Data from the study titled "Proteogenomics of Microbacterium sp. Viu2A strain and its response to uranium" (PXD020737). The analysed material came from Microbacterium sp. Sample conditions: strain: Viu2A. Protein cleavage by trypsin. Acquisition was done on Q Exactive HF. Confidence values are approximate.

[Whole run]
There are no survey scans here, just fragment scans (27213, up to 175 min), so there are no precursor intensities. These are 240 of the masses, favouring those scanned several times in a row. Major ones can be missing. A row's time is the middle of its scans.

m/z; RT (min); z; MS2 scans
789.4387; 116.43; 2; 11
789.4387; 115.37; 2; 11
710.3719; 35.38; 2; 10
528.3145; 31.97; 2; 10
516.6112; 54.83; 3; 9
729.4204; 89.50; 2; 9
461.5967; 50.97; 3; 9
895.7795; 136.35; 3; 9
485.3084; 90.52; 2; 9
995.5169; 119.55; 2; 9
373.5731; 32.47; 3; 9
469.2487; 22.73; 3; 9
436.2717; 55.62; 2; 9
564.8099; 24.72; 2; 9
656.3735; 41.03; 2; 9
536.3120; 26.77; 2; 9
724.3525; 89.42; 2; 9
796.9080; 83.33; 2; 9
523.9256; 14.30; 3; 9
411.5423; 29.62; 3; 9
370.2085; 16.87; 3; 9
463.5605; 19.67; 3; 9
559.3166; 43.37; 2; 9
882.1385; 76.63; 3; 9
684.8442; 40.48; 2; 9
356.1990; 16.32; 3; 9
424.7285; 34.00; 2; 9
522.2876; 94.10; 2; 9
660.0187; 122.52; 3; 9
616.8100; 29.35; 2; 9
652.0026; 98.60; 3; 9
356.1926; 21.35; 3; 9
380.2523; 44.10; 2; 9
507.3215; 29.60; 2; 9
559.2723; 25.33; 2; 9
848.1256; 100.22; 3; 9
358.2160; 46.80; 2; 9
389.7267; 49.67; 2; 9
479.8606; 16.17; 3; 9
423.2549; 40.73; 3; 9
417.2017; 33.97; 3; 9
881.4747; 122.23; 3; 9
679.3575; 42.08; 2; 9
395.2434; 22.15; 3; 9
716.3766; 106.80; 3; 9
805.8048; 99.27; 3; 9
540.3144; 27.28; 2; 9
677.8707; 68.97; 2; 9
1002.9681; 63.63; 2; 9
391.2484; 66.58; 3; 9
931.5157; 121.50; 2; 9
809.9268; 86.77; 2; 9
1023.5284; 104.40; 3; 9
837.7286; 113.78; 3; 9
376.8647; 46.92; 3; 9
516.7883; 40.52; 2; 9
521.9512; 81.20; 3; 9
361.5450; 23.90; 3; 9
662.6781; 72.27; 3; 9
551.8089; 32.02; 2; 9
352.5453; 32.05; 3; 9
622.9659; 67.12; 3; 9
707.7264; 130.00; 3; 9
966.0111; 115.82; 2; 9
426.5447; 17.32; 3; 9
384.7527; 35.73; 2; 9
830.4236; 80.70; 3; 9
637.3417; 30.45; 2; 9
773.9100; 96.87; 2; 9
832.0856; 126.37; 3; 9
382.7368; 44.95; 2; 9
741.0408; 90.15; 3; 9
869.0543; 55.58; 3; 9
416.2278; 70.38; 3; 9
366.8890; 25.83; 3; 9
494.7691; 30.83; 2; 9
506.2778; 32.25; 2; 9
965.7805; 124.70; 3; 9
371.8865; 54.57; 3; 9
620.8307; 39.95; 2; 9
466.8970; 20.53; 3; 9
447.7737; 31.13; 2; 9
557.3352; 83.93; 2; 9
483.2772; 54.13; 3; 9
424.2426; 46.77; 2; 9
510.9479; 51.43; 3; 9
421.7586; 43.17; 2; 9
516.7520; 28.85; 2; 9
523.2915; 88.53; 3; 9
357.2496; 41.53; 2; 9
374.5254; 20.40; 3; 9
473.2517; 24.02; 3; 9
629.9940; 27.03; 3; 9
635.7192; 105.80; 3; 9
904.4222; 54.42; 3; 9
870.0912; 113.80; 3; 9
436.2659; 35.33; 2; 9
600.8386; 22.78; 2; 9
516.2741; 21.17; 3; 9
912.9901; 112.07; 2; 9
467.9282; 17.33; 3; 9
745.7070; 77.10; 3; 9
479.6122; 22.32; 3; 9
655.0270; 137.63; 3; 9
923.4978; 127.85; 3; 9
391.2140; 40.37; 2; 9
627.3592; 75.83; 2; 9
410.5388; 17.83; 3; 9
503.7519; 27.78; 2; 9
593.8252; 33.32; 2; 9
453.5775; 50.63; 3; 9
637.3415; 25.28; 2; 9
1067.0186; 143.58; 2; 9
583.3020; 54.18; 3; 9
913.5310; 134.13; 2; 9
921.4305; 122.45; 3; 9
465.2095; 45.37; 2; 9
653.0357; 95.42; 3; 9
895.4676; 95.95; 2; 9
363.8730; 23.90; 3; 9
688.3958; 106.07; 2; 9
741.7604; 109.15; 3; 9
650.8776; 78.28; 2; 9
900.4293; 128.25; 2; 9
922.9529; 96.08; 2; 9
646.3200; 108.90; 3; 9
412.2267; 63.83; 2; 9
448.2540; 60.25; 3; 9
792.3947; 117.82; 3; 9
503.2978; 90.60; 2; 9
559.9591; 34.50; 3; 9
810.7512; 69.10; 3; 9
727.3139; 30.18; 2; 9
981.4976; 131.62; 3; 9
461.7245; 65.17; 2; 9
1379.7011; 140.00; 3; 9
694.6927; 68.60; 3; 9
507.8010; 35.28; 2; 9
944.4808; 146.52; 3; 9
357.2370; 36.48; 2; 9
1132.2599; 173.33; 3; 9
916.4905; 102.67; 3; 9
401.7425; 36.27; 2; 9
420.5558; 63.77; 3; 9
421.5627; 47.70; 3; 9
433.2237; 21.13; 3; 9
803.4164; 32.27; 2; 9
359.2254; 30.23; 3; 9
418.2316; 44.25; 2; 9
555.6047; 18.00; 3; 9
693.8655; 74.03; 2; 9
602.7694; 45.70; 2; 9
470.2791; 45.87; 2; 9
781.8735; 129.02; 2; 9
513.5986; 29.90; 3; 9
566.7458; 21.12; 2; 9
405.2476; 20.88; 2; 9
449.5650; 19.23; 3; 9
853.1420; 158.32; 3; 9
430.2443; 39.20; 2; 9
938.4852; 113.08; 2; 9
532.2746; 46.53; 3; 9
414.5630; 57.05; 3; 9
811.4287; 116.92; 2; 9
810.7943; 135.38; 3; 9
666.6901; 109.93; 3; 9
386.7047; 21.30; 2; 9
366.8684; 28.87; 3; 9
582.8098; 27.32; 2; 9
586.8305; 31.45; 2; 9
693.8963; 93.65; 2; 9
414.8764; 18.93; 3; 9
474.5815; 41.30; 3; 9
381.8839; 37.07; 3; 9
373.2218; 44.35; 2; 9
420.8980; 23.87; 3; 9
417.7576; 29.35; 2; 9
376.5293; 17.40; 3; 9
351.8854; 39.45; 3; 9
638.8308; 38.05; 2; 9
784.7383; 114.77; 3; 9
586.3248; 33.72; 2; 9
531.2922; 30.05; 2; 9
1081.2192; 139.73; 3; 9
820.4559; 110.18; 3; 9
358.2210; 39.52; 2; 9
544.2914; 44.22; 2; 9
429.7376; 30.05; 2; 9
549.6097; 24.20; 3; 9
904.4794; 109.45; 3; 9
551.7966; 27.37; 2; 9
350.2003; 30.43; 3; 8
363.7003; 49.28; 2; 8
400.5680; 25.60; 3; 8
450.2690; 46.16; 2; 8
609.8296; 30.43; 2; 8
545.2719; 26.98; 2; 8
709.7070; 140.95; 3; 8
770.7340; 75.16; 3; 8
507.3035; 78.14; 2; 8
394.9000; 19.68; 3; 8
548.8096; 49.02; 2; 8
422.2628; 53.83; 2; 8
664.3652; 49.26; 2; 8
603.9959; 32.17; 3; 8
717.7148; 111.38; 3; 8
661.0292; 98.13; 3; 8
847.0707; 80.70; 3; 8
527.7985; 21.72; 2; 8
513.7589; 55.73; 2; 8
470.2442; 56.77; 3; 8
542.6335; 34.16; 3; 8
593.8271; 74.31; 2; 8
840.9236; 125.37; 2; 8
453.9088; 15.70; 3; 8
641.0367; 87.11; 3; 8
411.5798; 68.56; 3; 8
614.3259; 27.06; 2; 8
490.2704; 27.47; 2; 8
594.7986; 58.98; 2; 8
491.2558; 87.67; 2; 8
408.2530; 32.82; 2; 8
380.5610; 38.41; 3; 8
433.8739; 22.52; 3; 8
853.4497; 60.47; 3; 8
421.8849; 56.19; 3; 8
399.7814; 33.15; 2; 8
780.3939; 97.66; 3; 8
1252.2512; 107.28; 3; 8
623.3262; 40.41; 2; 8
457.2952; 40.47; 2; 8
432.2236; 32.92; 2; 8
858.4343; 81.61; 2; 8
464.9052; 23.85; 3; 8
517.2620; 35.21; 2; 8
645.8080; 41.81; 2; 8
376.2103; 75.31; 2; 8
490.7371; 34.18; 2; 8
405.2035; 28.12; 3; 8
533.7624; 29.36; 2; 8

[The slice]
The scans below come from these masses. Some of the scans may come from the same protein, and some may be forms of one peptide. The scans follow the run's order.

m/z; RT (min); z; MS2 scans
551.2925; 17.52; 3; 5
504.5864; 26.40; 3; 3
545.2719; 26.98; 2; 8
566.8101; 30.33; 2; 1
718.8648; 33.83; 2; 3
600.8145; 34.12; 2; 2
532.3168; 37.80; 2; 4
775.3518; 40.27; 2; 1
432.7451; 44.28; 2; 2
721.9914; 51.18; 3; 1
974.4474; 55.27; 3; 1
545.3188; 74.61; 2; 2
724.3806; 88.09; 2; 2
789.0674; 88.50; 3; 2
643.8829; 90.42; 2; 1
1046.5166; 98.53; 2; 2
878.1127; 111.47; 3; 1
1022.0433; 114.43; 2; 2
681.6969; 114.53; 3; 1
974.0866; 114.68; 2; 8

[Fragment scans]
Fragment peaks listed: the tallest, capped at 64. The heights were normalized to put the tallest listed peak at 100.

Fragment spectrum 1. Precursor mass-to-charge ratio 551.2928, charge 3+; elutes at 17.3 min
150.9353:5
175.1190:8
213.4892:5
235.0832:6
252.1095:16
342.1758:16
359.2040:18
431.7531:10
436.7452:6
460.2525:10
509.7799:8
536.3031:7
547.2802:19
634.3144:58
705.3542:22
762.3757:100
Sequence: NHRKPGSIGASSTPSR
How sure: near certain, 99%
Identified fragments:
- 175.12: y1+
- 359.20: y3+
- 460.25: y4+
- 547.28: y5+
- 634.31: y6+
- 705.35: y7+
- 762.38: y8+
- 252.11: b2+
- 536.30: b4+
- 509.78: b10++
- 342.18: y3-NH3+
- 235.08: b2-NH3+
- 436.75: b8-H2O++

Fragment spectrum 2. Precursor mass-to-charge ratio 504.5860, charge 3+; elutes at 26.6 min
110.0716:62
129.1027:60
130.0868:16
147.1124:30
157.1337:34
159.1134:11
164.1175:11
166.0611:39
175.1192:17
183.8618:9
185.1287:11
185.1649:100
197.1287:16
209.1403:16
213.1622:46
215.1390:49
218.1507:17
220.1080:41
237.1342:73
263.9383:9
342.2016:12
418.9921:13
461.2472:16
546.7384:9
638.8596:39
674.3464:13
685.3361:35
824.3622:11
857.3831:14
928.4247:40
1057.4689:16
Sequence: IVEIEAGDSHSQAR
How sure: near certain, 99%
Identified fragments:
- 175.12: y1+
- 461.25: y4+
- 685.34: y6+
- 857.38: y8+
- 928.42: y9+
- 1057.47: y10+
- 213.16: b2+
- 342.20: b3+
- 185.16: a2+
- 110.07: imm. H

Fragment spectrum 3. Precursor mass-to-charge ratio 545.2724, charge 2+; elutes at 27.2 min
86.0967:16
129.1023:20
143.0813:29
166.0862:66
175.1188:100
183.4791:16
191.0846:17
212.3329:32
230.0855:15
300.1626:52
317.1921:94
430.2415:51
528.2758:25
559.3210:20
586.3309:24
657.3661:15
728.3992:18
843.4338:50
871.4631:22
Sequence: VM(ox)DAAGVPTGR
How sure: near certain, 99%
Identified fragments:
- 175.12: y1+
- 430.24: y4+
- 586.33: y6+
- 657.37: y7+
- 728.40: y8+
- 843.43: y9+

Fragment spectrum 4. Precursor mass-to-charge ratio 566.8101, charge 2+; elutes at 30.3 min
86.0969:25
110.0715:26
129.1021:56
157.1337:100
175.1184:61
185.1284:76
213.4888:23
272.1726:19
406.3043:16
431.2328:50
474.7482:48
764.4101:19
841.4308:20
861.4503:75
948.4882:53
Sequence: ALSPAQDFKR
How sure: very likely, 90%
Identified fragments:
- 175.12: y1+
- 764.41: y6+
- 861.45: y7+
- 431.23: y7++
- 948.49: y8+
- 474.75: y8++
- 185.13: b2+
- 157.13: a2+
- 86.10: imm. L/I

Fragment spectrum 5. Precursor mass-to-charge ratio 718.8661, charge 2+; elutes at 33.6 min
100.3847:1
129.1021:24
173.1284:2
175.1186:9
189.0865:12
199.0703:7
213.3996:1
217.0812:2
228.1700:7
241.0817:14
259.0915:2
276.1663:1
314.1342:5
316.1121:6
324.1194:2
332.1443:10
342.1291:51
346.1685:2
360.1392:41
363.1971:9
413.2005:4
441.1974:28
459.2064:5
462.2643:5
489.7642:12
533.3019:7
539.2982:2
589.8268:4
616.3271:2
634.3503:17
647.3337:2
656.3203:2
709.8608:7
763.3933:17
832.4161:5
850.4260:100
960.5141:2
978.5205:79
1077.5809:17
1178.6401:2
Sequence: (ac)-TDTLKSESAVSTR
How sure: near certain, 99%
Identified fragments:
- 175.12: y1+
- 276.17: y2+
- 363.20: y3+
- 462.26: y4+
- 533.30: y5+
- 1077.58: y10+
- 539.30: y10++
- 1178.64: y11+
- 589.83: y11++
- 647.33: y12++
- 259.09: b2+
- 360.14: b3+
- 346.17: y3-NH3+
- 241.08: b2-H2O+
- 342.13: b3-H2O+
- 332.14: a3+
- 709.86: precursor-H2O++

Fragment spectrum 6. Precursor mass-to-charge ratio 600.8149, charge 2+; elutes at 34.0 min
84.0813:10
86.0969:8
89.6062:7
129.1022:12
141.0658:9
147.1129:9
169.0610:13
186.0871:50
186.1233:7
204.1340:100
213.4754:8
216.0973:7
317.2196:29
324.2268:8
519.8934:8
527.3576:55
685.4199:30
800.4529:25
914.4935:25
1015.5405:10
Sequence: ANTNDGTPLIGK
How sure: near certain, 99%
Identified fragments:
- 147.11: y1+
- 204.13: y2+
- 317.22: y3+
- 527.36: y5+
- 685.42: y7+
- 800.45: y8+
- 914.49: y9+
- 1015.54: y10+
- 186.09: b2+
- 129.10: y1-H2O+
- 186.12: y2-H2O+
- 169.06: b2-NH3+
- 216.10: NT internal
- 324.23: PLI internal
- 84.08: imm. K-NH3
- 86.10: imm. L/I

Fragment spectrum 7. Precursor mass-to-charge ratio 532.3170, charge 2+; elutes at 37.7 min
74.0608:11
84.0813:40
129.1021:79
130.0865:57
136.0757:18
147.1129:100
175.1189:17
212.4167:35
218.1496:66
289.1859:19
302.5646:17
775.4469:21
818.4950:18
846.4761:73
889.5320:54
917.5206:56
Sequence: RLFLGSTAAK
How sure: very likely, 90%
Identified fragments:
- 147.11: y1+
- 218.15: y2+
- 289.19: y3+
- 775.45: b7+
- 846.48: b8+
- 917.52: b9+
- 129.10: y1-H2O+
- 130.09: y1-NH3+
- 74.06: imm. T
- 84.08: imm. K-NH3

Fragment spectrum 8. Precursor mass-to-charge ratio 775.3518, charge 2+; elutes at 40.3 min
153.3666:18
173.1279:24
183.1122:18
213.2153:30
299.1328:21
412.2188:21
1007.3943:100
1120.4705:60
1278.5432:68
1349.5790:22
Sequence: ISAGTISDEREAADD
How sure: very likely, 90%
Identified fragments:
- 1007.39: y9+
- 1120.47: y10+
- 1278.54: y12+
- 1349.58: y13+
- 183.11: b2-H2O+
- 412.22: b5-H2O+
- 173.13: a2+

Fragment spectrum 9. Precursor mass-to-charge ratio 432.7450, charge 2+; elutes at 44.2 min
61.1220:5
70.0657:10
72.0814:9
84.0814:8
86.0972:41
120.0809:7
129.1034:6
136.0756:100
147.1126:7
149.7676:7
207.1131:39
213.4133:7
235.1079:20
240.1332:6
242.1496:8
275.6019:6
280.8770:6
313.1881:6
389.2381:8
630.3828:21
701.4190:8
Sequence: YAIQIEK
How sure: very likely, 95%
Identified fragments:
- 147.11: y1+
- 389.24: y3+
- 630.38: y5+
- 701.42: y6+
- 235.11: b2+
- 129.10: y1-H2O+
- 207.11: a2+
- 242.15: IQ internal
- 313.19: AIQ internal
- 84.08: imm. K-NH3
- 86.10: imm. L/I
- 136.08: imm. Y

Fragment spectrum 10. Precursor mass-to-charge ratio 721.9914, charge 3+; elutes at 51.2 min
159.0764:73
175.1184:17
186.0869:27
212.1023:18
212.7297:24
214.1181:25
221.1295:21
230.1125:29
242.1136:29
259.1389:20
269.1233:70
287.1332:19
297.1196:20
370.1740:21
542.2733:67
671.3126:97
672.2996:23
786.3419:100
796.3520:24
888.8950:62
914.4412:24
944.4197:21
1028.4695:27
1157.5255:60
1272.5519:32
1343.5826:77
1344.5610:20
Sequence: TGTQGQTFADENKDEYGFR
How sure: near certain, 99%
Identified fragments:
- 175.12: y1+
- 542.27: y4+
- 671.31: y5+
- 786.34: y6+
- 914.44: y7+
- 1028.47: y8+
- 1157.53: y9+
- 1272.55: y10+
- 1343.58: y11+
- 672.30: y11++
- 796.35: y13++
- 888.90: y15++
- 159.08: b2+
- 944.42: y16-NH3++
- 242.11: b3-H2O+
- 370.17: b4-H2O+
- 186.09: QG internal
- 212.10: TQ-H2O internal
- 230.11: TQ internal
- 269.12: GTQ-H2O internal
- 287.13: GTQ internal

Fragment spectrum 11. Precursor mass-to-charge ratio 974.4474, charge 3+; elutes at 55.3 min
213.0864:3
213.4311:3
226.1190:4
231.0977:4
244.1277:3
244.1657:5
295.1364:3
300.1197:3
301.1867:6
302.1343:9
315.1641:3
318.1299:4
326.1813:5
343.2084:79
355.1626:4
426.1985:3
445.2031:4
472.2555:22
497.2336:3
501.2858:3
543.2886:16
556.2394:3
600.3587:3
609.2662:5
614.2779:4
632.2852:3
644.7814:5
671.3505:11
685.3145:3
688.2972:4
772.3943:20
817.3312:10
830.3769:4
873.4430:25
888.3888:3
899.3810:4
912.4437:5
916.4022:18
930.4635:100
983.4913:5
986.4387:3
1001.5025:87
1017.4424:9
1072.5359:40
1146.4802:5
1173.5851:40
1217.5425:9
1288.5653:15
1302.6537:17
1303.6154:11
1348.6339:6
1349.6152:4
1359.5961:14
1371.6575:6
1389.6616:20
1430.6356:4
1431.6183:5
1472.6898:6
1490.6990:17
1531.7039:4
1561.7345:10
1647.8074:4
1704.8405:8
Sequence: SDNKENEVTEAAAATSETAAGTTQAEPAR via the M+1 peak
How sure: very likely, 90%
Identified fragments:
- 343.21: y3+
- 472.26: y4+
- 543.29: y5+
- 671.35: y6+
- 772.39: y7+
- 873.44: y8+
- 930.46: y9+
- 1001.50: y10+
- 1072.54: y11+
- 1173.59: y12+
- 1389.66: y14+
- 1490.70: y15+
- 1561.73: y16+
- 445.20: b4+
- 688.30: b6+
- 817.33: b7+
- 916.40: b8+
- 1017.44: b9+
- 1146.48: b10+
- 1217.54: b11+
- 609.27: b11++
- 1288.57: b12+
- 644.78: b12++
- 1359.60: b13+
- 1430.64: b14+
- 1531.70: b15+
- 326.18: y3-NH3+
- 912.44: y9-H2O+
- 983.49: y10-H2O+
- 1371.66: y14-H2O+
- 1472.69: y15-H2O+
- 556.24: b5-H2O+
- 899.38: b8-NH3+
- 213.09: TE-H2O internal
- 226.12: AAT-H2O internal
- 231.10: TE internal
- 244.13: AAT internal
- 300.12: TSE-H2O internal
- 302.13: TEA internal
- 315.16: AAAT internal
- 318.13: TSE internal
- 426.20: QAEP internal

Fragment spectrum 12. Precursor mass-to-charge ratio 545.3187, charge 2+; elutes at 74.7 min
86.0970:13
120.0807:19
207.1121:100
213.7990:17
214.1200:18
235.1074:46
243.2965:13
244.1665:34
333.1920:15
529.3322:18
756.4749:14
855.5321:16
Sequence: SFVNIIATPK
How sure: very likely, 90%
Identified fragments:
- 244.17: y2+
- 529.33: y5+
- 756.47: y7+
- 855.53: y8+
- 235.11: b2+
- 207.11: a2+
- 214.12: VN internal
- 86.10: imm. L/I
- 120.08: imm. F

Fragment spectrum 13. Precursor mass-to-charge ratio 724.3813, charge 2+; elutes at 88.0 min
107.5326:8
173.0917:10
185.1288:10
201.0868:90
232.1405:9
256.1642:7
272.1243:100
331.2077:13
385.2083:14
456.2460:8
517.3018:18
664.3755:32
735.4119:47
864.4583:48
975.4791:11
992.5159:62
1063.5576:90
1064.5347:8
Sequence: AEALAQEAFSVVGR
How sure: near certain, 99%
Identified fragments:
- 232.14: y2+
- 331.21: y3+
- 664.38: y6+
- 735.41: y7+
- 864.46: y8+
- 992.52: y9+
- 1063.56: y10+
- 201.09: b2+
- 272.12: b3+
- 385.21: b4+
- 456.25: b5+
- 173.09: a2+
- 185.13: AL internal
- 256.16: ALA internal

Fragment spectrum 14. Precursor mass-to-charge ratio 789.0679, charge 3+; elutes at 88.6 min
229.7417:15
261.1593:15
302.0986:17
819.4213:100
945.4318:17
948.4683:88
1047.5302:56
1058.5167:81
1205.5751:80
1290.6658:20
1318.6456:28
Sequence: TNEVERSELFIVEGDSALGTAK
How sure: very likely, 90%
Identified fragments:
- 819.42: y9+
- 948.47: y10+
- 1047.53: y11+
- 945.43: b8+
- 1058.52: b9+
- 1205.58: b10+
- 1318.65: b11+
- 1290.67: y13-NH3+
- 261.16: LF internal
- 302.10: EGD internal

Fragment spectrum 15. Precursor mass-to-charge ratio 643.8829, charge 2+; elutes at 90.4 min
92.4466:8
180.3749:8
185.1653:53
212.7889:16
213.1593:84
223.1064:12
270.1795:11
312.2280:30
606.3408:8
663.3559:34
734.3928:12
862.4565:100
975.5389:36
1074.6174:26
Sequence: VIVIGAAGGGIFGR
How sure: very likely, 90%
Identified fragments:
- 606.34: y6+
- 663.36: y7+
- 734.39: y8+
- 862.46: y10+
- 975.54: y11+
- 1074.62: y12+
- 213.16: b2+
- 312.23: b3+
- 185.17: a2+
- 270.18: VIG internal

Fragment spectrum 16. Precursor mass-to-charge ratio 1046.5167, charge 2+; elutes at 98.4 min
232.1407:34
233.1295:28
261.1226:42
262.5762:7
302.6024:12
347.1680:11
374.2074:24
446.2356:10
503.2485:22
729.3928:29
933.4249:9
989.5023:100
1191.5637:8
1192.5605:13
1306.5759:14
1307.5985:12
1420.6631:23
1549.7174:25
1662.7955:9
Sequence: VAPYLELDSDPYPSVVDGR
How sure: very likely, 90%
Identified fragments:
- 232.14: y2+
- 347.17: y3+
- 446.24: y4+
- 729.39: y7+
- 989.50: y9+
- 1191.56: y11+
- 1306.58: y12+
- 233.13: PY-CO internal
- 261.12: PY internal
- 374.21: PYL internal
- 503.25: PYLE internal

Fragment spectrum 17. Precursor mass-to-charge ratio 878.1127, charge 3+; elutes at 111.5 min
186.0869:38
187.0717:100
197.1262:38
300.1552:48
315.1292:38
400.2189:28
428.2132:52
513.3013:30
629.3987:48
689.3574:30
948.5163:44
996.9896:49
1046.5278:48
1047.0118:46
Sequence: GAGELLVNSIDADGTRDGFDLELVR
How sure: very likely, 90%
Identified fragments:
- 629.40: y5+
- 948.52: y8+
- 689.36: y12++
- 996.99: y18++
- 1046.53: y19++
- 186.09: b3+
- 315.13: b4+
- 428.21: b5+
- 400.22: a5+
- 187.07: GE internal
- 300.16: GEL internal

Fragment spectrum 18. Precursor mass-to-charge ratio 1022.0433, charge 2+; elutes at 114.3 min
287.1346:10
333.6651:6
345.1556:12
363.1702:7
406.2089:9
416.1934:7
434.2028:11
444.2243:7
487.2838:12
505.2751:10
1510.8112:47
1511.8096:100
Sequence: FGASAVPVSQLEAALDGVSPK
How sure: toss-up, 60%
Identified fragments:
- 487.28: y5+
- 1510.81: y15+
- 363.17: b4+
- 434.20: b5+
- 345.16: b4-H2O+
- 416.19: b5-H2O+
- 406.21: a5+
- 287.13: GASA internal

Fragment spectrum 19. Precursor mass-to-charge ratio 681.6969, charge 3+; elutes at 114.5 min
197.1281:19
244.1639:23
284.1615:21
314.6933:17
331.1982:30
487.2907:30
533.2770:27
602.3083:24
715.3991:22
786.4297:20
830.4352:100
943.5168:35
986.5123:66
Sequence: FGASAVPVSQLEAALDGVSPK
How sure: very likely, 90%
Identified fragments:
- 244.16: y2+
- 331.20: y3+
- 487.29: y5+
- 602.31: y6+
- 715.40: y7+
- 786.43: y8+
- 986.51: y10+
- 533.28: b6+
- 197.13: VP internal
- 284.16: PVS internal

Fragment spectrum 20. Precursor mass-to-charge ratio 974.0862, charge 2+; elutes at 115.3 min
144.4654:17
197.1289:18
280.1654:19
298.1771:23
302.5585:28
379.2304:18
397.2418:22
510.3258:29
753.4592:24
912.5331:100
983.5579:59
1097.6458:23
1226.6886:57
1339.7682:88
Sequence: LVPVTVIELAPNVVTQVR
How sure: toss-up, 60%
Identified fragments:
- 912.53: y8+
- 983.56: y9+
- 510.33: b5+
- 280.17: PVT-H2O internal
- 298.18: PVT internal
- 397.24: VPVT internal

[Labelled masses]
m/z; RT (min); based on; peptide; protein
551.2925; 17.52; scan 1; NHRKPGSIGASSTPSR; rplC
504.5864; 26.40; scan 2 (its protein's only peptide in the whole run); IVEIEAGDSHSQAR; DUF4307 domain-containing protein (A0AAD3ZZ93) (rests on one peptide)
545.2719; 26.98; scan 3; VM(ox)DAAGVPTGR; purD
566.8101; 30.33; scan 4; ALSPAQDFKR; purD
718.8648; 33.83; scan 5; (ac)-TDTLKSESAVSTR; Sugar ABC transporter permease (A0A4Y4B4E5)
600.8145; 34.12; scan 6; ANTNDGTPLIGK; Transglycosylase domain-containing protein (A0AAJ5V9S9)
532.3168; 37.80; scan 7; RLFLGSTAAK; Universal stress protein (A0ACD4B3Q7)
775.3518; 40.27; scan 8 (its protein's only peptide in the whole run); ISAGTISDEREAADD; recF (rests on one peptide)
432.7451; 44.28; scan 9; YAIQIEK; Transglycosylase domain-containing protein (A0AAJ5V9S9)
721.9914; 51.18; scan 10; TGTQGQTFADENKDEYGFR; ABC transporter permease subunit (A0AAD3X0I1)
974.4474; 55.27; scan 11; SDNKENEVTEAAAATSETAAGTTQAEPAR via the M+1 peak; rpsE
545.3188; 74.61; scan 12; SFVNIIATPK; DNA topoisomerase (ATP-hydrolyzing) (A0AAD3X5T5)
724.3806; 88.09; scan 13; AEALAQEAFSVVGR; polA
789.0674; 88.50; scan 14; TNEVERSELFIVEGDSALGTAK; DNA topoisomerase (ATP-hydrolyzing) (A0AAD3X5T5)
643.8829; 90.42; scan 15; VIVIGAAGGGIFGR; Universal stress protein (A0ACD4B3Q7)
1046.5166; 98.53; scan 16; VAPYLELDSDPYPSVVDGR; UPF0182 protein F6W70_05645 (A0AAD3ZZE3)
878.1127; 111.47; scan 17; GAGELLVNSIDADGTRDGFDLELVR; hisF
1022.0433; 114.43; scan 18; FGASAVPVSQLEAALDGVSPK (uncertain); tpiA, if the peptide is right
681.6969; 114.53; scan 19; FGASAVPVSQLEAALDGVSPK; tpiA
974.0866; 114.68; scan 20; LVPVTVIELAPNVVTQVR (uncertain); rplC, if the peptide is right

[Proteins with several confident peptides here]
- Scans 3 and 4: 2 peptides of Phosphoribosylamine--glycine ligase (purD, A0A4Y4B4H3, Microbacterium maritypicum). These scans cover residues 109-119 and 199-208 of its 425 residues.
- Scans 6 and 9: 2 peptides of Transglycosylase domain-containing protein (PWF71_13060, A0AAJ5V9S9, Microbacterium maritypicum). These scans cover residues 196-202 and 638-649 of its 854 residues.
- Scans 7 and 15: 2 peptides of Universal stress protein (NMQ05_14305, A0ACD4B3Q7, Microbacterium maritypicum). These scans cover residues 105-118 and 263-272 of its 294 residues.
- Scans 12 and 14: 2 peptides of DNA topoisomerase (ATP-hydrolyzing) (F6W70_08895, A0AAD3X5T5, Microbacterium maritypicum). These scans cover residues 325-334 and 474-495 of its 707 residues.